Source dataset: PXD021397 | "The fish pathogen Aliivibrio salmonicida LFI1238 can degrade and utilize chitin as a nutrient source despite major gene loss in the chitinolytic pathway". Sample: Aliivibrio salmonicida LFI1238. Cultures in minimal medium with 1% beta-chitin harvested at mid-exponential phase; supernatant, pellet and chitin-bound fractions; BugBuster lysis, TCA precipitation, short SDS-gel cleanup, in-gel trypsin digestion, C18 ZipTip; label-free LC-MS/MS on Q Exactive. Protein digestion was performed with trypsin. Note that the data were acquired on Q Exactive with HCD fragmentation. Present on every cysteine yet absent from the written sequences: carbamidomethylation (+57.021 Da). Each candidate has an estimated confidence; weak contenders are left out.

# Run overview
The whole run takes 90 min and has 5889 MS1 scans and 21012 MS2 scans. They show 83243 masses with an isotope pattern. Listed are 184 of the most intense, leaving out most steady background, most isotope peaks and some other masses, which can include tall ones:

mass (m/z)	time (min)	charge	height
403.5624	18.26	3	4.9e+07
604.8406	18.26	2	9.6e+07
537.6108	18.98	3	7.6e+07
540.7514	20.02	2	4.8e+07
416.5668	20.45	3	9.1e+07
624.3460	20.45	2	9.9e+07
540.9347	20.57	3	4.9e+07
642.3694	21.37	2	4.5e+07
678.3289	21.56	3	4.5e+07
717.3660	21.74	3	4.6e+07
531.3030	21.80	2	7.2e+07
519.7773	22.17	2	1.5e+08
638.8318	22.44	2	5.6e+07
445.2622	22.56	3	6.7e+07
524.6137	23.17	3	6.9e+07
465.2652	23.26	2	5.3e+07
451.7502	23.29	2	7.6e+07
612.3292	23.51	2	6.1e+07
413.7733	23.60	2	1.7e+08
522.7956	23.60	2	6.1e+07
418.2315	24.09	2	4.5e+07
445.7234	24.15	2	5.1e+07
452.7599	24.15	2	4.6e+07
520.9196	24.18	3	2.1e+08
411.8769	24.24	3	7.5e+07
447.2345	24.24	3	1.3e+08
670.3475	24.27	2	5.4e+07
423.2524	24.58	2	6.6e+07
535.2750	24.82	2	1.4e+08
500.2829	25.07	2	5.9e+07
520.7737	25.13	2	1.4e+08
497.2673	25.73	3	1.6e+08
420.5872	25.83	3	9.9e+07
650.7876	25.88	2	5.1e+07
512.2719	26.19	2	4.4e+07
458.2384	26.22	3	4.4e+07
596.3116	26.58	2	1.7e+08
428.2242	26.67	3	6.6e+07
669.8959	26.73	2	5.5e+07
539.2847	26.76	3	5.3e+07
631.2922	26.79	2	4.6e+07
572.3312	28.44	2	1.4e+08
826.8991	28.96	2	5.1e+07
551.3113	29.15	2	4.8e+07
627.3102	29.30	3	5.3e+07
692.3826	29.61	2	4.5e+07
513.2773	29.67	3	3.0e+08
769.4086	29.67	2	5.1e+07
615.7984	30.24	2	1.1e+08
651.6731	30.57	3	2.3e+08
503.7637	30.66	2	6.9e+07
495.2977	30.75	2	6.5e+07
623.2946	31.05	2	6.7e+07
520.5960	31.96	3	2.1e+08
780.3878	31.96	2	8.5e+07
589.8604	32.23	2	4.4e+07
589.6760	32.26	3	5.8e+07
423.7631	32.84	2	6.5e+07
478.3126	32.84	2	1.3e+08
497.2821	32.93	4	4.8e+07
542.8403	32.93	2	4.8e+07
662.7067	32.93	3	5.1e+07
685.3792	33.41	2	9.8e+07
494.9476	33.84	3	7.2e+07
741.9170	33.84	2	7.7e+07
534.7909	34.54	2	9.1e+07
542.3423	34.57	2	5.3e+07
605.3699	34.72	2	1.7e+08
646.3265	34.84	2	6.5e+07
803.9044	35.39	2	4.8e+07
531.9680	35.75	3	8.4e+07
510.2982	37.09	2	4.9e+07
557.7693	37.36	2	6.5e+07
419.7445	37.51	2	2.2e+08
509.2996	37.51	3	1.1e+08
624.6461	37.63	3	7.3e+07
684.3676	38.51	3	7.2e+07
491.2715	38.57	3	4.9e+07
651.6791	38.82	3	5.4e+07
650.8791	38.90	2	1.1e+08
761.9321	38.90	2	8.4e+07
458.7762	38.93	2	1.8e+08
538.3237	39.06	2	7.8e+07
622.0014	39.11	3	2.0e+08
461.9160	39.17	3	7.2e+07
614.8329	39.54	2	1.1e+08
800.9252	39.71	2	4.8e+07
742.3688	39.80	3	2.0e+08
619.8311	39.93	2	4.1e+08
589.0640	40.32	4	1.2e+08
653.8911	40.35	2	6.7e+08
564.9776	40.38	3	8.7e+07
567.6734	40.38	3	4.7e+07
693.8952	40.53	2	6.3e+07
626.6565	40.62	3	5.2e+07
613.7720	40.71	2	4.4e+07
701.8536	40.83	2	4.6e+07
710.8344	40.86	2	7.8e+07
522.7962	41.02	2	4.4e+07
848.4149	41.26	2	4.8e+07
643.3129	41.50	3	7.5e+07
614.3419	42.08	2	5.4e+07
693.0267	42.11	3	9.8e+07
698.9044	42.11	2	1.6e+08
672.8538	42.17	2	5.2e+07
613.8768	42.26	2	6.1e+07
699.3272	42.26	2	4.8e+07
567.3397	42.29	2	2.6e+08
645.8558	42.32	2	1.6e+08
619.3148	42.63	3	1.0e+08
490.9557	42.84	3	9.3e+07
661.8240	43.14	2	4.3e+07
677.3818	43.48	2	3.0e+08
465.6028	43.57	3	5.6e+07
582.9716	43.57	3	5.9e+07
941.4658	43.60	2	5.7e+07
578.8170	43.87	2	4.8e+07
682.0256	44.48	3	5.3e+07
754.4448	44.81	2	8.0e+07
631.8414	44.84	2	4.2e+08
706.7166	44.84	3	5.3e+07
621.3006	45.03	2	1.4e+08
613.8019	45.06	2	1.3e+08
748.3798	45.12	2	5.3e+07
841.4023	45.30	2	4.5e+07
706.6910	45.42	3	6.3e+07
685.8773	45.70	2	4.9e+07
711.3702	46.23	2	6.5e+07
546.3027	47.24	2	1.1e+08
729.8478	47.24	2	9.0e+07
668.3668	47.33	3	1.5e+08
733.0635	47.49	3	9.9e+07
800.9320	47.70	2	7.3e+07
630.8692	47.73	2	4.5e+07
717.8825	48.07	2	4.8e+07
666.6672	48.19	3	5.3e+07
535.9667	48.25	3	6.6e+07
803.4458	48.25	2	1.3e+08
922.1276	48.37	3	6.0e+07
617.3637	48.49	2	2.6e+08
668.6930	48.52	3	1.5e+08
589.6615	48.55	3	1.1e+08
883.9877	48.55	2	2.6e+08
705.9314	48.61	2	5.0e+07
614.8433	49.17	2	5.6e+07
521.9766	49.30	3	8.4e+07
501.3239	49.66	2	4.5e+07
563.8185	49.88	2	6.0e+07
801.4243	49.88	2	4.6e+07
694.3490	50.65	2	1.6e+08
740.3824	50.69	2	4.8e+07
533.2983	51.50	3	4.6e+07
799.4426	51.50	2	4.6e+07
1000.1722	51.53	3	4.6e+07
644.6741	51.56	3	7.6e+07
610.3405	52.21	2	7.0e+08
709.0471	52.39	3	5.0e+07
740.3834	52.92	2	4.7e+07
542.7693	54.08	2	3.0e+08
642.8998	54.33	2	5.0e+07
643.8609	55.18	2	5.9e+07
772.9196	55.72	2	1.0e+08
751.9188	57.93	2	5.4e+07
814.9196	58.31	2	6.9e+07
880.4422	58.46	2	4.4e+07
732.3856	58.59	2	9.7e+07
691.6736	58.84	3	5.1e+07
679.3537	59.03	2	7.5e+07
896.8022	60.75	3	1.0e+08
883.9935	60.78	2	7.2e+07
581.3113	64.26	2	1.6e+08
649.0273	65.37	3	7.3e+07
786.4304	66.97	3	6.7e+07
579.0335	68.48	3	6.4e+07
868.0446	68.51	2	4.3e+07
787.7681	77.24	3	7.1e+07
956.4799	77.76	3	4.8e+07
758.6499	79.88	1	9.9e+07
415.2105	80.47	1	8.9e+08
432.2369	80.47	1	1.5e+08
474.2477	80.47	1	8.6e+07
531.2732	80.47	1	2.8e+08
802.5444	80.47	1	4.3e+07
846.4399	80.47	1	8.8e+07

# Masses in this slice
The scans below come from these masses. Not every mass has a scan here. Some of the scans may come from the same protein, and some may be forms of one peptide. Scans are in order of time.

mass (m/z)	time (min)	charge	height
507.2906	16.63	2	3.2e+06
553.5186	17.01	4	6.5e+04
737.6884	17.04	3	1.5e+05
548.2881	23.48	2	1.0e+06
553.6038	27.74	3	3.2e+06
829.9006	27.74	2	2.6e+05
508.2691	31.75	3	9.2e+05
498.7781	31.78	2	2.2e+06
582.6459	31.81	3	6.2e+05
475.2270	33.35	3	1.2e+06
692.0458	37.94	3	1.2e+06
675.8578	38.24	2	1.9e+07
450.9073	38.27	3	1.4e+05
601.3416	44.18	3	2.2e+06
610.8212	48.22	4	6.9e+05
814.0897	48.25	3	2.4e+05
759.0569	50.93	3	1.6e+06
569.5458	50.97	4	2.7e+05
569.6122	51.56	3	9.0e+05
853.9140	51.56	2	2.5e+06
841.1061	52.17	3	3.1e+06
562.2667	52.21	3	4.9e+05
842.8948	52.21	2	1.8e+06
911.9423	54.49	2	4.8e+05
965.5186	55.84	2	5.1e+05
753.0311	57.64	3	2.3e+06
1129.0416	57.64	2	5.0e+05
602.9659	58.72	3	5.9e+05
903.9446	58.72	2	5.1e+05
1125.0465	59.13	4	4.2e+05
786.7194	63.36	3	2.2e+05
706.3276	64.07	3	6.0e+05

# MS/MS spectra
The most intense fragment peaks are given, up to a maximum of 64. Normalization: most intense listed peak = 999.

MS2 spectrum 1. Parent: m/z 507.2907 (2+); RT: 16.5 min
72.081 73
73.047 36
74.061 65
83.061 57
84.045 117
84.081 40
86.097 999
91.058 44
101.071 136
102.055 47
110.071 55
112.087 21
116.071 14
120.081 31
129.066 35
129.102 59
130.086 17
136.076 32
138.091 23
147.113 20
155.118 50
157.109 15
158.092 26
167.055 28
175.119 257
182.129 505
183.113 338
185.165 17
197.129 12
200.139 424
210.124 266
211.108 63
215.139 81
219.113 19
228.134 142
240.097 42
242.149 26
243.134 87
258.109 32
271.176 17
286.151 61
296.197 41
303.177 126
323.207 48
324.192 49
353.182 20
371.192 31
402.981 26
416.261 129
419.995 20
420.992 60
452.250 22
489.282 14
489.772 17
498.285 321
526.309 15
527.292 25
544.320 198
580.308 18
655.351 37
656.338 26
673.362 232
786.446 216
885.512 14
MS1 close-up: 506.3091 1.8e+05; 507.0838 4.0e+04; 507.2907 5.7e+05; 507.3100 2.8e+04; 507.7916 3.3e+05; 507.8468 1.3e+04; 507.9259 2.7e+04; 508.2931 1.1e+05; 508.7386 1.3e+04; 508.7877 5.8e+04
Labelled peaks: 175.12 y1 +R; 303.18 y2 +Q; 416.26 y3 +I; 544.32 y4 +Q; 673.36 y5 +E; 786.45 y6 +I; 885.51 y7 +V; 228.13 b2 +QV; 157.11 y1-H2O; 158.09 y1-NH3; 286.15 y2-NH3; 526.31 y4-H2O; 527.29 y4-NH3; 655.35 y5-H2O; 656.34 y5-NH3; 210.12 b2-H2O; 211.11 b2-NH3; 323.21 b3-H2O; 324.19 b3-NH3; 452.25 b4-H2O; 580.31 b5-H2O; 101.07 a1; 200.14 a2; 498.29 precursor-H2O 2+; 215.14 int IE-CO; 240.10 int EQ-H2O; 242.15 int QI; 243.13 int IE; 258.11 int EQ; 353.18 int IEQ-H2O; 371.19 int IEQ; 72.08 imm V; 84.05 imm E-H2O; 86.10 imm L/I; 102.06 imm E; 112.09 imm R-NH3
Ranking:
  QVIEQIQR (confidence 0.99)

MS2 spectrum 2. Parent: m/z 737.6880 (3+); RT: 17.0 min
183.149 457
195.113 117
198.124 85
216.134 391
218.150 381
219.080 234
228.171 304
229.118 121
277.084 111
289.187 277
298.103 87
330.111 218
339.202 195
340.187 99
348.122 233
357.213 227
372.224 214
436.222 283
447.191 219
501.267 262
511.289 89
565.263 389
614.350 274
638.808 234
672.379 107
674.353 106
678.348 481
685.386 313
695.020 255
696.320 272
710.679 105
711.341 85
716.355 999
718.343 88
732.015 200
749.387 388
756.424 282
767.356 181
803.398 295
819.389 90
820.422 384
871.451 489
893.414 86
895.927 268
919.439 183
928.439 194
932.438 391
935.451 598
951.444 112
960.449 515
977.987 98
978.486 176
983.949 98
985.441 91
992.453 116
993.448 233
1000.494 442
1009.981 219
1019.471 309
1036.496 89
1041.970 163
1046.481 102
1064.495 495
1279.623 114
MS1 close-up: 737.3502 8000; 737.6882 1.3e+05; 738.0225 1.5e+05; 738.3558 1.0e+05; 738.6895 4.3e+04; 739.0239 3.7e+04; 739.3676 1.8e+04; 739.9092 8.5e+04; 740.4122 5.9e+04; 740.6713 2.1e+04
Labelled peaks: 218.15 y2 +AK; 289.19 y3 +A; 436.22 y4 +M[Oxidation]; 565.26 y5 +E; 678.35 y6 +I; 749.39 y7 +A; 820.42 y8 +A; 935.45 y9 +D; 1064.50 y10 +E; 1279.62 y12 +SK; 992.45 y18 2+; 228.17 b2 +KV; 357.21 b3 +E; 674.35 b6 +AM[Oxidation]V; 803.40 b7 +E; 932.44 b8 +E; 1019.47 b9 +S; 638.81 b11 2+ +KE; 696.32 b12 2+ +D; 767.36 b14 2+ +AA; 372.22 y4-CH4SO; 501.27 y5-CH4SO; 614.35 y6-CH4SO; 685.39 y7-CH4SO; 756.42 y8-CH4SO; 871.45 y9-CH4SO; 1000.49 y10-CH4SO; 1046.48 y10-H2O; 960.45 y18-CH4SO 2+; 339.20 b3-H2O; 340.19 b3-NH3; 511.29 b5-CH4SO; 716.36 precursor-CH4SO 3+; 732.02 precursor-NH3 3+; 198.12 int SK-H2O; 216.13 int SK; 219.08 int AM[Oxidation]; 229.12 int VE; 277.08 int EM[Oxidation]; 330.11 int EAM[Oxidation]-H2O; 348.12 int EAM[Oxidation]; 447.19 int VEAM[Oxidation]
Ranking:
  KVEAM[Oxidation]VEESKEDAAIEM[Oxidation]AAK (confidence 0.99)

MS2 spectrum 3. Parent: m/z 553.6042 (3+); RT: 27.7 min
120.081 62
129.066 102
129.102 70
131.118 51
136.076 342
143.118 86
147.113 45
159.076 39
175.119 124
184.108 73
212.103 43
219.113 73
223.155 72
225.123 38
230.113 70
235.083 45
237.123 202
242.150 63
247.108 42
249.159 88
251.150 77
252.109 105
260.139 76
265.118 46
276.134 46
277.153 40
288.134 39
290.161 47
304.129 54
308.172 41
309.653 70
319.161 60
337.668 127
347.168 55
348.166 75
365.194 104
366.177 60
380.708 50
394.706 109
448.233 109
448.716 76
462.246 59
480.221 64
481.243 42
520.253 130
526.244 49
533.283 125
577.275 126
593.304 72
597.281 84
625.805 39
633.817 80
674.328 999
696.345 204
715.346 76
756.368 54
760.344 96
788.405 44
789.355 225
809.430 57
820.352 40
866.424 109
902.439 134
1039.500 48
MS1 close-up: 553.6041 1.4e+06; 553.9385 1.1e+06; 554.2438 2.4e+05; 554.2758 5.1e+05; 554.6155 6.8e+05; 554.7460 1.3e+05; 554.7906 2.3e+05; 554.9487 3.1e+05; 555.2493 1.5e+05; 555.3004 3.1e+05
Labelled peaks: 175.12 y1 +R; 448.23 y3 +CL; 577.28 y4 +E; 674.33 y5 +P; 337.67 y5 2+; 789.36 y6 +D; 902.44 y7 +L; 1039.50 y8 +H; 520.25 y8 2+; 633.82 y10 2+ +LN; 715.35 y11 2+ +Y; 129.07 b2 +AG; 230.11 b3 +T; 212.10 b3-H2O; 597.28 b11-H2O 2+; 159.08 int GT; 223.16 int HL-CO; 237.12 int TY-CO; 247.11 int TY-H2O; 249.16 int YL-CO; 251.15 int HL; 252.11 int NH; 265.12 int TY; 277.15 int YL; 365.19 int LNH; 366.18 int HLD; 480.22 int NHLD; 136.08 imm Y
Ranking:
  AGTYLNHLDPECLR (confidence 0.99)

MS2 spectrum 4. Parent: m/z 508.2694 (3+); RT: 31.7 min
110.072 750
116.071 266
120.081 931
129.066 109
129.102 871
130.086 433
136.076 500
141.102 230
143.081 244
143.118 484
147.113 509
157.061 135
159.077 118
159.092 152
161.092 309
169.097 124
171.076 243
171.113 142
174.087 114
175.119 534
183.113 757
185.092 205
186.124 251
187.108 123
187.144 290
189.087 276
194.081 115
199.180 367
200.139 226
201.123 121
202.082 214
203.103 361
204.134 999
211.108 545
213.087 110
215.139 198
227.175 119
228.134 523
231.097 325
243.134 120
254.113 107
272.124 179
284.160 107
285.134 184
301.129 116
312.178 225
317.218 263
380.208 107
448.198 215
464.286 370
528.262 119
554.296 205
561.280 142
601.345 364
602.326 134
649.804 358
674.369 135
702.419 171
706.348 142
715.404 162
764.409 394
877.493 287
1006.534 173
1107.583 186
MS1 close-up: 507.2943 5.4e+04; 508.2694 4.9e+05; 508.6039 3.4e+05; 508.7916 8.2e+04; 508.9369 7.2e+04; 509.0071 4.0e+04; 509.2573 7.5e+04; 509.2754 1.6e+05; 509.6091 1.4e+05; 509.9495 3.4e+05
Labelled peaks: 147.11 y1 +K; 204.13 y2 +G; 317.22 y3 +I; 464.29 y4 +F; 601.35 y5 +H; 764.41 y6 +Y; 877.49 y7 +L; 1006.53 y8 +E; 1107.58 y9 +T; 554.30 y9 2+; 228.13 b2 +LN; 129.10 y1-H2O; 130.09 y1-NH3; 186.12 y2-H2O; 187.11 y2-NH3; 211.11 b2-NH3; 200.14 a2; 143.12 int IG-CO; 161.09 int ST-CO; 171.08 int ST-H2O; 171.11 int IG; 174.09 int NS-CO; 185.09 int TT-H2O; 189.09 int ST; 202.08 int NS; 203.10 int TT; 213.09 int TE-H2O; 215.14 int EL-CO; 231.10 int TE; 243.13 int EL; 285.13 int HF; 301.13 int YH; 448.20 int YHF; 561.28 int LYHF; 110.07 imm H; 120.08 imm F; 136.08 imm Y
Ranking:
  LNSTTELYHFIGK (confidence 0.99)

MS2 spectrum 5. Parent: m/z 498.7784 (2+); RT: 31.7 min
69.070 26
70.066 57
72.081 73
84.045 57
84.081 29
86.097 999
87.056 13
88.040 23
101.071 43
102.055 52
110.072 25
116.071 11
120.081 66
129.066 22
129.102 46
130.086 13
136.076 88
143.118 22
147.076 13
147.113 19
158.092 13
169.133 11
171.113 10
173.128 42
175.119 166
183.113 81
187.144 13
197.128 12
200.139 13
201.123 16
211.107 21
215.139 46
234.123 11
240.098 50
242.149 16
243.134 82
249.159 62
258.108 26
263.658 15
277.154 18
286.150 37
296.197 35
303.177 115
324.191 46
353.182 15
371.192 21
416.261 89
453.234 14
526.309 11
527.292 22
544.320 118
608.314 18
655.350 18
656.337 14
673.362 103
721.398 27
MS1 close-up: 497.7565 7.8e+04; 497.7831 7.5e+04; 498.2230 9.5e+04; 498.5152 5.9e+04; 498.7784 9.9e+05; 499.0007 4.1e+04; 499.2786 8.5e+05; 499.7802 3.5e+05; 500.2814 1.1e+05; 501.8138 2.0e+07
Compared with scan 1, the neutral mass is about 17.02 Da lighter. The peaks in common include scan 1's y1, y2, y3, y4 and y5. Shifted by that mass: that scan's b2 to 211.11.
Labelled peaks: 175.12 y1 +R; 303.18 y2 +Q; 416.26 y3 +I; 544.32 y4 +Q; 673.36 y5 +E; 211.11 b2 +[Gln->pyro-Glu]-QV; 324.19 b3 +I; 453.23 b4 +E; 158.09 y1-NH3; 286.15 y2-NH3; 526.31 y4-H2O; 527.29 y4-NH3; 655.35 y5-H2O; 656.34 y5-NH3; 84.05 a1; 183.11 a2; 296.20 a3; 215.14 int IE-CO; 240.10 int EQ-H2O; 242.15 int QI; 243.13 int IE; 258.11 int EQ; 353.18 int IEQ-H2O; 371.19 int IEQ; 72.08 imm V; 86.10 imm L/I; 101.07 imm Q; 102.06 imm E
Ranking:
  [Gln->pyro-Glu]-QVIEQIQR (confidence 0.99)

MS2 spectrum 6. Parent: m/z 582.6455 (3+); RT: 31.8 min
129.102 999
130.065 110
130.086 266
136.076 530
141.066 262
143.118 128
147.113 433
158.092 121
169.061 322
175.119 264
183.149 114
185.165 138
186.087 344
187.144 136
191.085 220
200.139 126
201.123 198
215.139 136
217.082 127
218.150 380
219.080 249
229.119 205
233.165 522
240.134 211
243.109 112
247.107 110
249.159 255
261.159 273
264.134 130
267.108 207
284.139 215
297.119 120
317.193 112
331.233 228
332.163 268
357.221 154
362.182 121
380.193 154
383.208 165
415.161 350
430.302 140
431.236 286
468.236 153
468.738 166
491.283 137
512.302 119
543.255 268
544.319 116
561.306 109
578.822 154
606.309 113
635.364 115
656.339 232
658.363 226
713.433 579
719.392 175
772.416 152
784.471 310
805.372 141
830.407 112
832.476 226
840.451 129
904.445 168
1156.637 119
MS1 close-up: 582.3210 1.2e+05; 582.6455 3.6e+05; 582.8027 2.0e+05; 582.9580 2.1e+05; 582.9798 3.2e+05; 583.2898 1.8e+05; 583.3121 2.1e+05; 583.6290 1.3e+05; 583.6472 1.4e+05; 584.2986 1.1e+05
Labelled peaks: 147.11 y1 +K; 218.15 y2 +A; 331.23 y3 +L; 430.30 y4 +V; 713.43 y6 +PW; 357.22 y6 2+; 784.47 y7 +A; 1156.64 y10 +DEK; 578.82 y10 2+; 635.36 y11 2+ +I; 186.09 b2 +AN; 129.10 y1-H2O; 130.09 y1-NH3; 200.14 y2-H2O; 201.12 y2-NH3; 512.30 y9-H2O 2+; 772.42 y13-NH3 2+; 169.06 b2-NH3; 297.12 b3-NH3; 158.09 a2; 383.21 int PWV; 136.08 imm Y
Ranking:
  ANQYIDEKAPWVLAK (confidence 0.99)

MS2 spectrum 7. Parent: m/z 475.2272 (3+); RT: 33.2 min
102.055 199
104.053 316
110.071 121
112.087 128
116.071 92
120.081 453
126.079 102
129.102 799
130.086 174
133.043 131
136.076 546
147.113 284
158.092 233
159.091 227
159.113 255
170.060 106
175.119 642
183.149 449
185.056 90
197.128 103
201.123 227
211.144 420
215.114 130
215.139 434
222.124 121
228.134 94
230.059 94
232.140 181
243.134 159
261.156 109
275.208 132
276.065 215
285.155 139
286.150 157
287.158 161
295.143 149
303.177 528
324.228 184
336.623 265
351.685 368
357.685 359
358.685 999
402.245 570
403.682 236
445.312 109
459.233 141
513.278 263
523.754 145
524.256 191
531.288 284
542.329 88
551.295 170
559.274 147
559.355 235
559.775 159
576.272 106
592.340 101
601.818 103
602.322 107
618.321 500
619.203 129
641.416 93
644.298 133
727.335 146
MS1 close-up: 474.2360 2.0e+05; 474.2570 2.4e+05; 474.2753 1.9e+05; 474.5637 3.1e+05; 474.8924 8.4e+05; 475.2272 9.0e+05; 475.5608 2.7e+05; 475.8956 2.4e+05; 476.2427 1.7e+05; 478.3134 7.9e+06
Labelled peaks: none
Ranking: unknown

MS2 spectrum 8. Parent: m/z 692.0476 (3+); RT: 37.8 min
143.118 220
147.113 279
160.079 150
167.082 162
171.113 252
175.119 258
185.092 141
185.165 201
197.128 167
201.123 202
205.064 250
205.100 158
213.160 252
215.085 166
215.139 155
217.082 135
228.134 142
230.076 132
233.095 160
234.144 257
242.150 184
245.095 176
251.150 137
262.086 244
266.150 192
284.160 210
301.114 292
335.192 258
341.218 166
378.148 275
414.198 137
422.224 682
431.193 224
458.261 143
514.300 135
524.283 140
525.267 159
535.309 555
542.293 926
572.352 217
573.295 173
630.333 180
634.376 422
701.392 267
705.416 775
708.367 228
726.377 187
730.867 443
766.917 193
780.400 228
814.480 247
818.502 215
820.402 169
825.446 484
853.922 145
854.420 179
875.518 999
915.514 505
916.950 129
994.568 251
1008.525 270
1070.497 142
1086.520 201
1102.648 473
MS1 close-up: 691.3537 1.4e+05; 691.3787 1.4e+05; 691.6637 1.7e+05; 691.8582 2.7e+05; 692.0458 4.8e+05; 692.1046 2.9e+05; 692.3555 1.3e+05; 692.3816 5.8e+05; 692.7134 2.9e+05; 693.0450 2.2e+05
Labelled peaks: 147.11 y1 +K; 234.14 y2 +S; 335.19 y3 +T; 422.22 y4 +S; 535.31 y5 +I; 634.38 y6 +V; 705.42 y7 +A; 818.50 y8 +I; 875.52 y9 +G; 1102.65 y12 +GGL; 766.92 y16 2+; 542.29 b5; 726.38 b7 +PS; 825.45 b8 +V; 1086.52 b11 +M[Oxidation]GG; 524.28 b5-H2O; 525.27 b5-NH3; 708.37 b7-H2O; 514.30 a5; 143.12 int GL-CO; 167.08 int PS-H2O; 171.11 int GL; 185.09 int PS; 185.17 int VI-CO; 201.12 int IS; 205.06 int M[Oxidation]G; 213.16 int VI; 228.13 int GGL; 230.08 int ND; 242.15 int GIA; 262.09 int M[Oxidation]GG; 266.15 int PSV-H2O; 284.16 int PSV; 301.11 int NDA; 341.22 int GLGI; 414.20 int NDAL; 431.19 int PSVM[Oxidation]
Ranking:
  KNDALPSVM[Oxidation]GGLGIAVISTSK (confidence 0.99)

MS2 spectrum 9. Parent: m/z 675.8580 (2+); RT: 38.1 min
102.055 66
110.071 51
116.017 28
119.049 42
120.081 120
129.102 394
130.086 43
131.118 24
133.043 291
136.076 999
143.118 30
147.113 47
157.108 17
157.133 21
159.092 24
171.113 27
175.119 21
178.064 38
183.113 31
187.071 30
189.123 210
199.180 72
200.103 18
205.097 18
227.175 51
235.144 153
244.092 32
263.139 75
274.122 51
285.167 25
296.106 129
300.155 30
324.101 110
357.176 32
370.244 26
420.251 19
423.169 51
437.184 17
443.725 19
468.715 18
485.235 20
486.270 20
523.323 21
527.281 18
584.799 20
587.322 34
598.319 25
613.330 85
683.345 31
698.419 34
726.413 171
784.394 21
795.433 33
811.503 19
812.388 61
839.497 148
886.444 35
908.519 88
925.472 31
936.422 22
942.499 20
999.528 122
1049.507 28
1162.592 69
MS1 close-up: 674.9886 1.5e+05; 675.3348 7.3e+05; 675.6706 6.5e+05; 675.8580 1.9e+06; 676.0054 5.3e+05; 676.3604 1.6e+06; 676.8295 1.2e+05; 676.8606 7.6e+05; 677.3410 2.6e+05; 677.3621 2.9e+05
Labelled peaks: 189.12 y2 +VA; 370.24 b4; 613.33 b7 +GGE; 726.41 b8 +I; 839.50 b9 +I; 420.25 b9 2+; 999.53 b10 +C; 1162.59 b11 +Y; 171.11 y2-H2O; 183.11 b2-NH3; 698.42 a8; 811.50 a9; 187.07 int GE; 199.18 int II-CO; 227.18 int II; 235.14 int YV-CO; 244.09 int GGE; 263.14 int YV; 274.12 int IC; 296.11 int CY-CO; 300.16 int GEI; 324.10 int CY; 357.18 int LGGE; 423.17 int CYV; 437.18 int ICY; 102.06 imm E; 133.04 imm C(cam); 136.08 imm Y
Ranking:
  KAGLGGEIICYVA (confidence 0.99)

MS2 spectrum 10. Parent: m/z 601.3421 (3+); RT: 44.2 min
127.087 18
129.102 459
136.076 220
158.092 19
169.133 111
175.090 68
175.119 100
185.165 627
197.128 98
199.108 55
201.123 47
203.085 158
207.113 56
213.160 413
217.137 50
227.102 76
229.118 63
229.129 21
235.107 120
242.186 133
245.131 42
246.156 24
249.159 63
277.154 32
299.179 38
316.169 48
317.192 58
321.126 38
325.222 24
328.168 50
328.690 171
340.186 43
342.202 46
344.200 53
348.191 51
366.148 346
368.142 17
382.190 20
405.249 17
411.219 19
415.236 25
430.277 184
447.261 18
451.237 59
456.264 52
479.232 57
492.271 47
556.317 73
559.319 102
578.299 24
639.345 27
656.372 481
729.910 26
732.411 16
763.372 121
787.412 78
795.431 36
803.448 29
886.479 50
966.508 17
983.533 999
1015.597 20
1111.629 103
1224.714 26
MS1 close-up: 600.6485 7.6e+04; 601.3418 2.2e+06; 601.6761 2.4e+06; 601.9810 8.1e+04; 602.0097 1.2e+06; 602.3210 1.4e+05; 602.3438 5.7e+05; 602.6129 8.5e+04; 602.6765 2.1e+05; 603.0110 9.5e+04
Labelled peaks: 175.12 y1 +R; 246.16 y2 +A; 317.19 y3 +A; 430.28 y4 +L; 559.32 y5 +E; 656.37 y6 +P; 328.69 y6 2+; 787.41 y7 +M; 886.48 y8 +V; 983.53 y9 +P; 492.27 y9 2+; 1111.63 y10 +K; 556.32 y10 2+; 1224.71 y11 +L; 729.91 y13 2+ +AY; 795.43 y14 2+ +M; 213.16 b2 +VL; 344.20 b3 +M; 415.24 b4 +A; 578.30 b5 +Y; 1015.60 b9; 158.09 y1-NH3; 229.13 y2-NH3; 639.35 y6-NH3; 966.51 y9-NH3; 185.17 a2; 169.13 int PV-CO; 175.09 int MA-CO; 197.13 int PV; 199.11 int PE-CO; 203.09 int MA; 207.11 int AY-CO; 217.14 int LM-CO; 227.10 int PE; 235.11 int AY; 242.19 int LK; 245.13 int LM; 249.16 int YL-CO; 277.15 int YL; 316.17 int LMA; 325.22 int KPV; 328.17 int PVM; 340.19 int PEL; 348.19 int AYL; 366.15 int MAY; 405.25 int YLK; 456.26 int KPVM; 479.23 int LMAY; 136.08 imm Y
Ranking:
  VLMAYLKPVMPELAAR (confidence 0.99)

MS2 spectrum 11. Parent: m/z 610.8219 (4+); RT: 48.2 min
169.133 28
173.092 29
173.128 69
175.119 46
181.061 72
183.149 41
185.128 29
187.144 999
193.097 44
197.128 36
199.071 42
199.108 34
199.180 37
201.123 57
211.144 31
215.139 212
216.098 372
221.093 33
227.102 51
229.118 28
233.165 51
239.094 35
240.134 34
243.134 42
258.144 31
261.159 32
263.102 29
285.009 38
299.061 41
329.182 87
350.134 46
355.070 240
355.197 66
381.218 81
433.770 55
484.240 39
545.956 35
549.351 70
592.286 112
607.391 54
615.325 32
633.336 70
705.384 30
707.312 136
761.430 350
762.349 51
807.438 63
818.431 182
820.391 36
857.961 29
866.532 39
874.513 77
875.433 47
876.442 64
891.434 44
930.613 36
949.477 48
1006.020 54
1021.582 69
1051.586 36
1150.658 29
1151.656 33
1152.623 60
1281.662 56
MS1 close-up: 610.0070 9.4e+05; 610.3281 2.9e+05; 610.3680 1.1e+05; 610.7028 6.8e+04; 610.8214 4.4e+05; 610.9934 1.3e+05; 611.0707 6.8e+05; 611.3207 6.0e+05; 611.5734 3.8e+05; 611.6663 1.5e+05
Labelled peaks: 197.13 y3 2+ +FVK; 549.35 y4 +R; 761.43 y6 +PD; 381.22 y6 2+; 874.51 y7 +L; 1021.58 y8 +F; 1152.62 y9 +M; 1281.66 y10 +E; 705.38 y11 2+ +K; 818.43 y13 2+ +PE; 545.96 y13 3+; 949.48 y15 2+ +FD; 1006.02 y16 2+ +L; 215.14 b2 +TI; 187.14 a2; 173.13 int IS-CO; 183.15 int LP-CO; 199.11 int PE-CO; 201.12 int IS; 211.14 int LP; 216.10 int SQ; 227.10 int PE; 233.17 int LF-CO; 240.13 int EK-H2O; 258.14 int EK; 261.16 int LF; 263.10 int FD; 329.18 int ISQ; 355.20 int PEK; 484.24 int PEKE; 615.33 int PDRFV; 762.35 int PEKEMF
Ranking:
  TISQLFDPEKEMFLPDRFVK (confidence 0.99)

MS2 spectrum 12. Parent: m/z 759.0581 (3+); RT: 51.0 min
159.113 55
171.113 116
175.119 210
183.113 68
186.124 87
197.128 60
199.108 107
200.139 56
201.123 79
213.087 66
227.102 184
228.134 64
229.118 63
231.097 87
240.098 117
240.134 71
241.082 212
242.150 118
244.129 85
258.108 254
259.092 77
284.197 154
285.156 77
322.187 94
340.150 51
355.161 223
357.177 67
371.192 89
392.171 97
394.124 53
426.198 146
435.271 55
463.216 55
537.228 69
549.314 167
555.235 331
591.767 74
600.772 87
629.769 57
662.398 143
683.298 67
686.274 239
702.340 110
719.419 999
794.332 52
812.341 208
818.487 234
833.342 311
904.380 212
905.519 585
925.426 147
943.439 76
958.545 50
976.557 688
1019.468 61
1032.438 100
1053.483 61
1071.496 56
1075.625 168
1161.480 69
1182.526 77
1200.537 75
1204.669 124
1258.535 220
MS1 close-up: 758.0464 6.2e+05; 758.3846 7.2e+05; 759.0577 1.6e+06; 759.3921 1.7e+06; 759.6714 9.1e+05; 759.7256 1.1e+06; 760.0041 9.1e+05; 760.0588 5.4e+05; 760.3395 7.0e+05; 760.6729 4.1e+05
Labelled peaks: 175.12 y1 +R; 322.19 y2 +F; 435.27 y3 +L; 549.31 y4 +N; 662.40 y5 +I; 719.42 y6 +G; 818.49 y7 +V; 905.52 y8 +S; 976.56 y9 +A; 1075.63 y10 +V; 1204.67 y11 +E; 259.09 b2 +EE; 943.44 b8; 1071.50 b9 +Q; 1200.54 b10 +E; 600.77 b10 2+; 958.55 y9-H2O; 241.08 b2-H2O; 426.20 b4-H2O; 555.24 b5-H2O; 683.30 b6-H2O; 812.34 b7-H2O; 925.43 b8-H2O; 463.22 b8-H2O 2+; 1053.48 b9-H2O; 1182.53 b10-H2O; 591.77 b10-H2O 2+; 231.10 a2; 186.12 int GK; 200.14 int IN-CO; 201.12 int EV-CO; 228.13 int IN; 229.12 int EV; 240.10 int EQ-H2O; 242.15 int LQ; 244.13 int SVG; 258.11 int EQ; 285.16 int GIN; 357.18 int QEV; 371.19 int QEL
Ranking:
  EEGKEQELQEVASVGINLFR (confidence 0.99)
Probable co-eluting peptide: GLLAGDYDDVPEQAFMYCGR, charge 3, m/z 759.67; its peaks: 171.11 b2; 284.20 b3; 392.17 y3; 686.27 y5; 833.34 y6; 904.38 y7; 1019.47 b10; 1032.44 y8; 1161.48 y9; 1258.54 y10

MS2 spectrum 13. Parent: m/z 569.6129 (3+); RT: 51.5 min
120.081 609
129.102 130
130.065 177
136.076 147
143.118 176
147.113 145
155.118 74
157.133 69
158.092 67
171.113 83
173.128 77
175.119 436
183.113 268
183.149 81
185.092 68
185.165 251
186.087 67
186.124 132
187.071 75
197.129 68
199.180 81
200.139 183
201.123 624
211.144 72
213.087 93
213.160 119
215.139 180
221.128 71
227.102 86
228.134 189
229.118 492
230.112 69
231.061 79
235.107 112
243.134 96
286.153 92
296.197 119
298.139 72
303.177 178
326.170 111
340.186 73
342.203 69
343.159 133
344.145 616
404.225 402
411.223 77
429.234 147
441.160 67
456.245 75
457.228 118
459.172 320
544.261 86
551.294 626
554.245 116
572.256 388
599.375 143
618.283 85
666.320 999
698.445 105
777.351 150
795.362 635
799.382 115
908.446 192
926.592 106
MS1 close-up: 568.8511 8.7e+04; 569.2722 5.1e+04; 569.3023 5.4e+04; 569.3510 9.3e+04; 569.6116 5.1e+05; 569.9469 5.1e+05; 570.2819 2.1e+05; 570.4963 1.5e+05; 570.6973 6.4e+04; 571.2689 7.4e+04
Labelled peaks: 175.12 y1 +R; 303.18 y2 +Q; 404.23 y3 +T; 551.29 y4 +F; 666.32 y5 +D; 795.36 y6 +E; 908.45 y7 +L; 229.12 b2 +ID; 344.15 b3 +D; 457.23 b4 +I; 572.26 b5 +D; 799.38 b7 +LN; 158.09 y1-NH3; 286.15 y2-NH3; 777.35 y6-H2O; 554.25 b5-H2O; 201.12 a2; 429.23 a4; 544.26 a5; 200.14 int LN-CO; 215.14 int LE-CO; 228.13 int LN; 230.11 int TQ; 231.06 int DD; 243.13 int LE; 342.20 int IDL; 343.16 int DLN; 456.25 int IDLN; 459.17 int DDID; 120.08 imm F
Ranking:
  IDDIDLNLEDFTQR (confidence 0.99)

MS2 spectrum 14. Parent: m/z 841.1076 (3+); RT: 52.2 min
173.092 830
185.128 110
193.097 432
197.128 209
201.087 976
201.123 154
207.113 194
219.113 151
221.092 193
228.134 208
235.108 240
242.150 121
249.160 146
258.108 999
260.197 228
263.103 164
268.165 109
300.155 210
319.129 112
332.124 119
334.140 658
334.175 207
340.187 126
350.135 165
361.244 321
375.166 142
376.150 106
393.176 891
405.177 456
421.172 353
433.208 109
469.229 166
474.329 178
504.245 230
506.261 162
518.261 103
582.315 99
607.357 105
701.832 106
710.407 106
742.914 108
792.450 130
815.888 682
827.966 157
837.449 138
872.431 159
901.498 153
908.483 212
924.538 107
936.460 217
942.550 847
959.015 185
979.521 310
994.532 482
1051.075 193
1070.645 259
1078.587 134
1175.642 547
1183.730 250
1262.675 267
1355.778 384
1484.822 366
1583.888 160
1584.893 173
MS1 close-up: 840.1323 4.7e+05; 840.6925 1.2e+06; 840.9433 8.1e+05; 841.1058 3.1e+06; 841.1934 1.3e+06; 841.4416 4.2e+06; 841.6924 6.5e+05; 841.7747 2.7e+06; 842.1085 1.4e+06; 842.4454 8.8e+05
Labelled peaks: 260.20 y2 +LK; 361.24 y3 +T; 474.33 y4 +I; 942.55 y8; 1070.65 y9 +K; 1183.73 y10 +I; 1355.78 y12 +GD; 1484.82 y13 +E; 742.91 y13 2+; 1583.89 y14 +V; 792.45 y14 2+; 827.97 y15 2+ +A; 901.50 y16 2+ +F; 959.02 y17 2+ +D; 994.53 y18 2+ +A; 1051.08 y19 2+ +I; 201.09 b2 +AE; 258.11 b3 +G; 421.17 b4 +Y; 924.54 y8-H2O; 173.09 a2; 393.18 a4; 185.13 int IA; 193.10 int GY-CO; 219.11 int FA; 221.09 int GY; 235.11 int DF-CO; 263.10 int DF; 300.16 int IAD; 332.12 int EGY-H2O; 334.14 int ADF; 334.18 int GYI; 340.19 int PEL; 350.14 int EGY; 405.18 int ADFA; 433.21 int DFAV; 469.23 int PELE; 582.32 int PELEI; 1584.89 y14 iso1
Ranking:
  AEGYIADFAVEGDIKPELEITLK (confidence 0.99)

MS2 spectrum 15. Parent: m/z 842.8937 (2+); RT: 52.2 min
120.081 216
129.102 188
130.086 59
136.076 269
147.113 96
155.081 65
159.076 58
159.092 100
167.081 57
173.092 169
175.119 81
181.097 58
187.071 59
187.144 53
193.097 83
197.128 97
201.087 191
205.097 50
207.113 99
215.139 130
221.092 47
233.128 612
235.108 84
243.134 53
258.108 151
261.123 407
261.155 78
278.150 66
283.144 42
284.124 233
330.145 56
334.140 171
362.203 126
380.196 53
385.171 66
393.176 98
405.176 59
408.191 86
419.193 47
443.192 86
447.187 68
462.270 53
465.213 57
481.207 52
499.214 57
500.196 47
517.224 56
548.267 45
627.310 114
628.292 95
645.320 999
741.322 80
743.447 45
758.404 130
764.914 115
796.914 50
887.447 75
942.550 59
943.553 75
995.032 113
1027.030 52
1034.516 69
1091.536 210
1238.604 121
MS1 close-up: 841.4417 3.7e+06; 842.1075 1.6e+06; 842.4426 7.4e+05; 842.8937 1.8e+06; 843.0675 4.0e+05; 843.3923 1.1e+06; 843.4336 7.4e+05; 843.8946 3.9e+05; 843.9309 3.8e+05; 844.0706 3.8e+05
Labelled peaks: 147.11 y1 +K; 261.16 y2 +N; 362.20 y3 +T; 548.27 y5 +GE; 645.32 y6 +P; 758.40 y7 +I; 887.45 y8 +E; 1034.52 y9 +F; 1091.54 y10 +G; 1238.60 y11 +F; 187.07 b2 +DA; 284.12 b3 +P; 447.19 b4 +Y; 129.10 y1-H2O; 130.09 y1-NH3; 627.31 y6-H2O; 628.29 y6-NH3; 159.08 a2; 419.19 a4; 155.08 int PG; 205.10 int FG; 215.14 int EI-CO; 233.13 int PY-CO; 243.13 int EI; 261.12 int PY; 334.14 int GFE; 385.17 int PGET; 408.19 int PYF; 465.21 int PYFG; 481.21 int FGFE; 499.21 int PGETN; 741.32 int PYFGFE; 120.08 imm F; 136.08 imm Y
Ranking:
  DAPYFGFEIPGETNK (confidence 0.99)

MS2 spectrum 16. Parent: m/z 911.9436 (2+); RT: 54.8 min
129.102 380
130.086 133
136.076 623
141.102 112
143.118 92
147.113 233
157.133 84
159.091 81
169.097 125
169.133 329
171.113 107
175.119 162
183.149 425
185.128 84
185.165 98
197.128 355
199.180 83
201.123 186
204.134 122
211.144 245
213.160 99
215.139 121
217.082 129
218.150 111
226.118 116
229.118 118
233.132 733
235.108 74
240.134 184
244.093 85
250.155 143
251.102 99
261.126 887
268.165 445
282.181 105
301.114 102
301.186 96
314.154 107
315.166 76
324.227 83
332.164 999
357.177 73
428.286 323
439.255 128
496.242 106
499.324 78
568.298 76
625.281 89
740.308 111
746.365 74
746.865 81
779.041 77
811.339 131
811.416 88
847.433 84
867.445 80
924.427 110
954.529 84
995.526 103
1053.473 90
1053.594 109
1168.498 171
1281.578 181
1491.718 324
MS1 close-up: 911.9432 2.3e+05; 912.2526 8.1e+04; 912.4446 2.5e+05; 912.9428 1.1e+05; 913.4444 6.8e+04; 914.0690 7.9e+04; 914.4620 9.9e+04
Labelled peaks: 147.11 y1 +K; 204.13 y2 +G; 496.24 y4 +YE; 625.28 y5 +E; 740.31 y6 +D; 811.34 y7 +A; 924.43 y8 +I; 1053.47 y9 +E; 1168.50 y10 +D; 1281.58 y11 +L; 1491.72 y13 +PI; 746.37 y13 2+; 261.13 b2 +M[Oxidation]I; 332.16 b3 +A; 129.10 y1-H2O; 130.09 y1-NH3; 315.17 y3-H2O; 197.13 b2-CH4SO; 268.17 b3-CH4SO; 314.15 b3-H2O; 233.13 a2; 141.10 int AP-CO; 157.13 int IA-CO; 169.10 int AP; 183.15 int PI-CO; 185.13 int IA; 201.12 int LD-CO; 211.14 int PI; 229.12 int LD; 282.18 int IAP; 324.23 int PIL; 439.26 int PILD; 568.30 int PILDE; 136.08 imm Y; 746.87 y13 2+ iso1
Ranking:
  M[Oxidation]IAPILDEIADEYEGK (confidence 0.99)

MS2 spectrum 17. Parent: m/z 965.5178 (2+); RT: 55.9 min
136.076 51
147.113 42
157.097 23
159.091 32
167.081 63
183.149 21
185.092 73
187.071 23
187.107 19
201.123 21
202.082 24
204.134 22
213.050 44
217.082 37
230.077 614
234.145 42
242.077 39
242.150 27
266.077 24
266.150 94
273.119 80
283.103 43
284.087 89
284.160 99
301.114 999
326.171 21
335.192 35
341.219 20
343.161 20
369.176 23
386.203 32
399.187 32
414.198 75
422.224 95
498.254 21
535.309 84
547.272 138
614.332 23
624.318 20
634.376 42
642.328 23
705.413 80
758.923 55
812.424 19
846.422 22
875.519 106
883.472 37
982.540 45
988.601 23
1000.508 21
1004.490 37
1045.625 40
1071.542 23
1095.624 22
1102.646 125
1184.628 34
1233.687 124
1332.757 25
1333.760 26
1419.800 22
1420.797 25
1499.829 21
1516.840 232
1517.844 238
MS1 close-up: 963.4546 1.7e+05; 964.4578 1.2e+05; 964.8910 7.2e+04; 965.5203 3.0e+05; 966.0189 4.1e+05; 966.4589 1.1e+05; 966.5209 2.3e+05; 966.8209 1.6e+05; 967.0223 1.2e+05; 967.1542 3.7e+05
Compared with scan 8, the neutral mass is about 144.10 Da lighter. The peaks in common include that scan's y2, y3, y4, y5, y6, y7, y9 and y12.
Labelled peaks: 147.11 y1 +K; 234.15 y2 +S; 335.19 y3 +T; 422.22 y4 +S; 535.31 y5 +I; 634.38 y6 +V; 705.41 y7 +A; 875.52 y9 +GI; 988.60 y10 +L; 1045.63 y11 +G; 1102.65 y12 +G; 1233.69 y13 +M; 1332.76 y14 +V; 1516.84 y16 +PS; 758.92 y16 2+; 230.08 b2 +ND; 301.11 b3 +A; 414.20 b4 +L; 213.05 b2-NH3; 283.10 b3-H2O; 284.09 b3-NH3; 202.08 a2; 273.12 a3; 386.20 a4; 157.10 int PS-CO; 167.08 int PS-H2O; 185.09 int PS; 187.07 int DA; 187.11 int SV; 201.12 int IS; 242.15 int GIA; 266.15 int PSV-H2O; 284.16 int PSV; 341.22 int GLGI; 1333.76 y14 iso1; 1517.84 y16 iso1
Ranking:
  NDALPSVMGGLGIAVISTSK (confidence 0.99)

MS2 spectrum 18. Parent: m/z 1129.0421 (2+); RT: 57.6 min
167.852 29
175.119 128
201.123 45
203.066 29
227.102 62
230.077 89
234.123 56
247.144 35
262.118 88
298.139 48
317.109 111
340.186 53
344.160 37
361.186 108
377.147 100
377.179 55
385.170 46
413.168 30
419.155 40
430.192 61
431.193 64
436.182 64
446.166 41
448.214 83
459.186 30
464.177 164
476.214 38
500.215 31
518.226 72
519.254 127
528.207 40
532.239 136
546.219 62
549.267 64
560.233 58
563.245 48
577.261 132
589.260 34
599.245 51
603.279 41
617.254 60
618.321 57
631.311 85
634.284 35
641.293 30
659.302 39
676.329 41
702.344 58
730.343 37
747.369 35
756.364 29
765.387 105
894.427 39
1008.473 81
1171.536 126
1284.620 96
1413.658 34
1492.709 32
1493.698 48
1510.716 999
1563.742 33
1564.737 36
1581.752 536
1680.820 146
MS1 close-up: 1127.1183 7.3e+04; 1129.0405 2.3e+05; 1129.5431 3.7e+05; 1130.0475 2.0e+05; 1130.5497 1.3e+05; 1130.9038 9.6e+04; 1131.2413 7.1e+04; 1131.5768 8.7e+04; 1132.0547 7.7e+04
Labelled peaks: 175.12 y1 +R; 377.18 y3 +SD; 448.21 y4 +A; 519.25 y5 +A; 618.32 y6 +V; 765.39 y7 +F; 894.43 y8 +E; 1008.47 y9 +N; 1171.54 y10 +Y; 1284.62 y11 +L; 1413.66 y12 +E; 1510.72 y13 +P; 1581.75 y14 +A; 1680.82 y15 +V; 201.12 b2 +LS; 430.19 b4 +DN; 577.26 b5 +F; 676.33 b6 +V; 747.37 b7 +A; 431.19 y4-NH3; 1493.70 y13-NH3; 1563.74 y14-H2O; 1564.74 y14-NH3; 298.14 b3-H2O; 413.17 b4-NH3; 560.23 b5-NH3; 659.30 b6-NH3; 730.34 b7-NH3; 549.27 a5; 203.07 int SD; 227.10 int PE; 230.08 int DN; 234.12 int NF-CO; 247.14 int FV; 262.12 int NF; 317.11 int SDN; 340.19 int PEL; 361.19 int NFV; 377.15 int DNF; 464.18 int SDNF; 476.21 int DNFV
Ranking:
  LSDNFVAPELYNEFVAASDR (confidence 0.99)

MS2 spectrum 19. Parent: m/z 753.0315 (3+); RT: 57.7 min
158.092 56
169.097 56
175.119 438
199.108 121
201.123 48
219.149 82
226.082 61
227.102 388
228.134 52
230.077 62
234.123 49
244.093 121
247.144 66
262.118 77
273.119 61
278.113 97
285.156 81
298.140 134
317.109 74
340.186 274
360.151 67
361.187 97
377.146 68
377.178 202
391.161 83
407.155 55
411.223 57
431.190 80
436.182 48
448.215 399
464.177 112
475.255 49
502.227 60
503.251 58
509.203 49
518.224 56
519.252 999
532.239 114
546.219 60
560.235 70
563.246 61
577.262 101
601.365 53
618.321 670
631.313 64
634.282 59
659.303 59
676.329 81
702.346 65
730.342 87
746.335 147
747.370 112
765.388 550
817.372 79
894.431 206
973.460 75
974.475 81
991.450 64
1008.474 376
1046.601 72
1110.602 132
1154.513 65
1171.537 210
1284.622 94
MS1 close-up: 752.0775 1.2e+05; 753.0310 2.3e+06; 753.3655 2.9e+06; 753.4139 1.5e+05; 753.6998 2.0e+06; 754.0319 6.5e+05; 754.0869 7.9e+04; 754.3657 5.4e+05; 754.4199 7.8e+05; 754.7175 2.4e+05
The same neutral mass as scan 18, in a different charge state and at about the same time. The peaks in common include that scan's y4, y5, y6, y7, y8, y9, y10 and y11.
Labelled peaks: 175.12 y1 +R; 377.18 y3 +SD; 448.22 y4 +A; 519.25 y5 +A; 618.32 y6 +V; 765.39 y7 +F; 894.43 y8 +E; 1008.47 y9 +N; 1171.54 y10 +Y; 1284.62 y11 +L; 201.12 b2 +LS; 577.26 b5 +DNF; 676.33 b6 +V; 747.37 b7 +A; 973.46 b9 +PE; 158.09 y1-NH3; 273.12 y2-NH3; 360.15 y3-NH3; 431.19 y4-NH3; 502.23 y5-NH3; 991.45 y9-NH3; 1154.51 y10-NH3; 298.14 b3-H2O; 560.24 b5-NH3; 659.30 b6-NH3; 730.34 b7-NH3; 169.10 int AP; 199.11 int PE-CO; 219.15 int FV-CO; 226.08 int NE-H2O; 227.10 int PE; 230.08 int DN; 234.12 int NF-CO; 244.09 int NE; 247.14 int FV; 262.12 int NF; 278.11 int YN; 317.11 int SDN; 340.19 int PEL; 361.19 int NFV; 377.15 int DNF; 391.16 int NEF; 407.16 int YNE; 411.22 int APEL; 464.18 int SDNF; 503.25 int PELY; 746.34 int PELYNE
Ranking:
  LSDNFVAPELYNEFVAASDR (confidence 0.99)

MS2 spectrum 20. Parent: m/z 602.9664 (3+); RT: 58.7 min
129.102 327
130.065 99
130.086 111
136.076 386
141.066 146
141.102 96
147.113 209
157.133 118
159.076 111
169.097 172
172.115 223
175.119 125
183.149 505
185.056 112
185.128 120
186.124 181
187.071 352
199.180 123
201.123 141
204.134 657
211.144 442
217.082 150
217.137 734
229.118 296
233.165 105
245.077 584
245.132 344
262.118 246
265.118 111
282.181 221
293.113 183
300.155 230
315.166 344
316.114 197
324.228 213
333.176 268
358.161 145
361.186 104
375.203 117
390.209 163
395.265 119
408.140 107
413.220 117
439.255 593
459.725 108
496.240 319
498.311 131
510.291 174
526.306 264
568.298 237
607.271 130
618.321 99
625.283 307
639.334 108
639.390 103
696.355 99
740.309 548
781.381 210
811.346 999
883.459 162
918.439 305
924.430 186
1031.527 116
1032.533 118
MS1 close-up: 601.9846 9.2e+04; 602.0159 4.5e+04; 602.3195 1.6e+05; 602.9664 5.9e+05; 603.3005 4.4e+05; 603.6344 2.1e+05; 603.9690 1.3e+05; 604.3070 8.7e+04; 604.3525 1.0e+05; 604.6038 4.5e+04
Relative to scan 16, the neutral mass is about 16.00 Da lighter. The peaks in common include that scan's y1, y2, y4, y5, y6, y7 and y8. Moved by the same mass: that scan's b2 to 245.13.
Labelled peaks: 147.11 y1 +K; 204.13 y2 +G; 333.18 y3 +E; 496.24 y4 +Y; 625.28 y5 +E; 740.31 y6 +D; 811.35 y7 +A; 924.43 y8 +I; 245.13 b2 +MI; 413.22 b4 +AP; 526.31 b5 +I; 639.39 b6 +L; 883.46 b8 +DE; 129.10 y1-H2O; 130.09 y1-NH3; 186.12 y2-H2O; 315.17 y3-H2O; 607.27 y5-H2O; 217.14 a2; 498.31 a5; 141.10 int AP-CO; 157.13 int IA-CO; 159.08 int AD-CO; 169.10 int AP; 183.15 int PI-CO; 185.13 int IA; 187.07 int AD; 201.12 int LD-CO; 211.14 int PI; 217.08 int DE-CO; 229.12 int LD; 245.08 int DE; 265.12 int EY-CO; 282.18 int IAP; 293.11 int EY; 300.16 int IAD; 316.11 int ADE; 324.23 int PIL; 358.16 int LDE; 395.27 int IAPI; 408.14 int DEY; 439.26 int PILD; 568.30 int PILDE; 136.08 imm Y
Ranking:
  MIAPILDEIADEYEGK (confidence 0.99)

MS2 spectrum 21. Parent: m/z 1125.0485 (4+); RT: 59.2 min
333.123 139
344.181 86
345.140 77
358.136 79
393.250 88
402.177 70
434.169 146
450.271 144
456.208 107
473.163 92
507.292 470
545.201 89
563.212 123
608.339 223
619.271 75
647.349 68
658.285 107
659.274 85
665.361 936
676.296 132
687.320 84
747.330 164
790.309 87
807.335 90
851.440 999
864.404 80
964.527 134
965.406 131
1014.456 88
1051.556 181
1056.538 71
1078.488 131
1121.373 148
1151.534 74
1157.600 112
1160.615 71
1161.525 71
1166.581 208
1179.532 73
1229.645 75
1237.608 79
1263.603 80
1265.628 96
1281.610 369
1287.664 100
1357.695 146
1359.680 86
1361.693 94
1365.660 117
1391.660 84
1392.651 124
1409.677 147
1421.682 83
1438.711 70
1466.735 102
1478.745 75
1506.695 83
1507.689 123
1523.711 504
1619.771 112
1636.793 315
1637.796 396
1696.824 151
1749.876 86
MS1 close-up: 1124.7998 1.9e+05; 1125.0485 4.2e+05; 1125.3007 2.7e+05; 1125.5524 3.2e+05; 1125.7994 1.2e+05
Labelled peaks: none
Ranking: none found

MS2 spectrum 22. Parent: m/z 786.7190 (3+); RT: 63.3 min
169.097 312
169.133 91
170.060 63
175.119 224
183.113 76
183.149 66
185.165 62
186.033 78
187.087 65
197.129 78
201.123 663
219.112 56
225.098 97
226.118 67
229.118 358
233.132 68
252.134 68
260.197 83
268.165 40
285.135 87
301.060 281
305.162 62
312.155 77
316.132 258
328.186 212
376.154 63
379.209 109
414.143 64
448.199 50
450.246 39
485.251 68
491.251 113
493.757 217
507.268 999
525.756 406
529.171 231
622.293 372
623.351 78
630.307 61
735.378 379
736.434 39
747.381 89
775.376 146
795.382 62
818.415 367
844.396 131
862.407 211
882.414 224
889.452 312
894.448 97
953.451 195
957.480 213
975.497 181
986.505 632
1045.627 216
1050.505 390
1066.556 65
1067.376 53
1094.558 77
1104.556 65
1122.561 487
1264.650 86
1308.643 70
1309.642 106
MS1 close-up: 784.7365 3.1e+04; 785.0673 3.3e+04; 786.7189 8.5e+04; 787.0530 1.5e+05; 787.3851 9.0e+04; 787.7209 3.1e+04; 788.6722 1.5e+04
Labelled peaks: 175.12 y1 +R; 379.21 y3 +GF; 450.25 y4 +A; 507.27 y5 +G; 622.29 y6 +D; 735.38 y7 +L; 882.41 y8 +M[Oxidation]; 953.45 y9 +A; 1050.51 y10 +P; 525.76 y10 2+; 229.12 b2 +DI; 328.19 b3 +V; 491.25 b4 +Y; 775.38 b6 +FH; 862.41 b7 +S; 975.50 b8 +L; 1122.56 b9 +F; 1308.64 b10 +W; 305.16 y2-NH3; 818.42 y8-CH4SO; 889.45 y9-CH4SO; 986.51 y10-CH4SO; 493.76 y10-CH4SO 2+; 844.40 b7-H2O; 957.48 b8-H2O; 1104.56 b9-H2O; 201.12 a2; 747.38 a6; 169.10 int PA; 225.10 int HS; 285.14 int FH; 316.13 int PAM[Oxidation]; 376.15 int M[Oxidation]LD; 448.20 int YFH; 485.25 int FHSL; 1309.64 b10 iso1
Ranking:
  DIVYFHSLFWPAM[Oxidation]LDGAGFR (confidence 0.99)
Probable co-eluting peptide: MKDDEWM[Oxidation]DILDTNLTSIFR, charge 3, m/z 787.04; its peaks: 623.35 y5; 736.43 y6; 1066.56 y9; 1067.38 b8

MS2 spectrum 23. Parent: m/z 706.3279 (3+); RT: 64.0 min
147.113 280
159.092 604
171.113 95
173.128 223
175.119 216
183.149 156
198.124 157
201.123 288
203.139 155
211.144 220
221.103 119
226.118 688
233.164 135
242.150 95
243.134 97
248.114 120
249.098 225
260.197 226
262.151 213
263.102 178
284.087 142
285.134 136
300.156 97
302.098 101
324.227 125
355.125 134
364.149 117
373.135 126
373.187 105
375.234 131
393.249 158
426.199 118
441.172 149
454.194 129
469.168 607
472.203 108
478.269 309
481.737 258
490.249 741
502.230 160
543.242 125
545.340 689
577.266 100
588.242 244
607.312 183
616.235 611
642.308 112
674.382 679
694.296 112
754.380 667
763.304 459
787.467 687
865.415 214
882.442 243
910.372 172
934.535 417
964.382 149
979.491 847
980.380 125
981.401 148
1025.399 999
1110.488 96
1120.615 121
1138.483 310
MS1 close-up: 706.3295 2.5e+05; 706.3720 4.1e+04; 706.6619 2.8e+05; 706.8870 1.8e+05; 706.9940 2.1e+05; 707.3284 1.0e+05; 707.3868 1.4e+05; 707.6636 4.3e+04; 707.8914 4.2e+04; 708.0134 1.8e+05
Labelled peaks: 147.11 y1 +K; 260.20 y2 +L; 478.27 y4 +SM; 607.31 y5 +E; 754.38 y6 +F; 882.44 y7 +Q; 979.49 y8 +P; 490.25 y8 2+; 469.17 b4; 616.24 b5 +F; 763.30 b6 +F; 910.37 b7 +F; 1025.40 b8 +D; 1138.48 b9 +L; 865.42 y7-NH3; 481.74 y8-NH3 2+; 441.17 a4; 588.24 a5; 1110.49 a9; 183.15 int LP-CO; 198.12 int PQ-CO; 211.14 int LP; 226.12 int PQ; 263.10 int FD; 285.13 int HF; 364.15 int FES; 373.19 int PQF; 502.23 int PQFE
Ranking:
  DSEHFFFDLPQFESMLK (confidence 0.99)
Probable co-eluting peptide: EGDAVAVGTPLLSLA, charge 2, m/z 706.89; its peaks: 203.14 y2; 302.10 b3; 373.14 b4; 472.20 b5; 543.24 b6; 642.31 b7

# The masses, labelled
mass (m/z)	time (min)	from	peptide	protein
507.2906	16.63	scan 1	QVIEQIQR	rpsH
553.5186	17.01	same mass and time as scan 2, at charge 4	KVEAM[Oxidation]VEESKEDAAIEM[Oxidation]AAK	metG
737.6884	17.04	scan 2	KVEAM[Oxidation]VEESKEDAAIEM[Oxidation]AAK	metG
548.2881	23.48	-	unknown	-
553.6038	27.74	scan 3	AGTYLNHLDPECLR	metG
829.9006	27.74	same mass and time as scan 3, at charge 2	AGTYLNHLDPECLR	metG
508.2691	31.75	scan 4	LNSTTELYHFIGK	metG
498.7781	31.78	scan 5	[Gln->pyro-Glu]-QVIEQIQR	rpsH
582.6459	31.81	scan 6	ANQYIDEKAPWVLAK	metG
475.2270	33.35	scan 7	unknown	-
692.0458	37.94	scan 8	KNDALPSVM[Oxidation]GGLGIAVISTSK	rpsH
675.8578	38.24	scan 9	KAGLGGEIICYVA	rpsH
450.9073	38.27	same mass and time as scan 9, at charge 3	KAGLGGEIICYVA	rpsH
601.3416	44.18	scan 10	VLMAYLKPVMPELAAR	metG
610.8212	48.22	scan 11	TISQLFDPEKEMFLPDRFVK	metG
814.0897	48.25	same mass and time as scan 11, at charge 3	TISQLFDPEKEMFLPDRFVK	metG
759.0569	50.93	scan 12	EEGKEQELQEVASVGINLFR	metG
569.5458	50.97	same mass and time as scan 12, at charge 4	EEGKEQELQEVASVGINLFR	metG
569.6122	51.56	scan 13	IDDIDLNLEDFTQR	metG
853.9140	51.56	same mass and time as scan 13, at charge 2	IDDIDLNLEDFTQR	metG
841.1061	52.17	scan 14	AEGYIADFAVEGDIKPELEITLK	rpsH
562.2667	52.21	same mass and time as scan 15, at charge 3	DAPYFGFEIPGETNK	metG
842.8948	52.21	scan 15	DAPYFGFEIPGETNK	metG
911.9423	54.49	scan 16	M[Oxidation]IAPILDEIADEYEGK	trxA
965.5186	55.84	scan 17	NDALPSVMGGLGIAVISTSK	rpsH
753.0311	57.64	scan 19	LSDNFVAPELYNEFVAASDR	metG
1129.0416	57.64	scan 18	LSDNFVAPELYNEFVAASDR	metG
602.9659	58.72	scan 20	MIAPILDEIADEYEGK	trxA
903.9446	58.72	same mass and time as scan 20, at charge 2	MIAPILDEIADEYEGK	trxA
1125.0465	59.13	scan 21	unknown	-
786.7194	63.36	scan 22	DIVYFHSLFWPAM[Oxidation]LDGAGFR	metG
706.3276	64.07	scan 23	DSEHFFFDLPQFESMLK	metG

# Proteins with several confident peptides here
- Scans 1, 5, 8, 9, 14 and 17: 5 peptides of Small ribosomal subunit protein uS8 (rpsH, B6EPT9). These scans cover residues 42-64, 70-77, 88-108 and 118-130 of its 130 residues.
- Scans 2, 3, 4, 6, 10, 11, 12, 13, 15, 18, 19, 22 and 23: 12 peptides of Methionine--tRNA ligase (metG, B6EIY5). These scans cover residues 124-143, 187-203, 235-249, 283-315, 343-356, 367-380, 408-427, 451-501 and 538-557 of its 686 residues.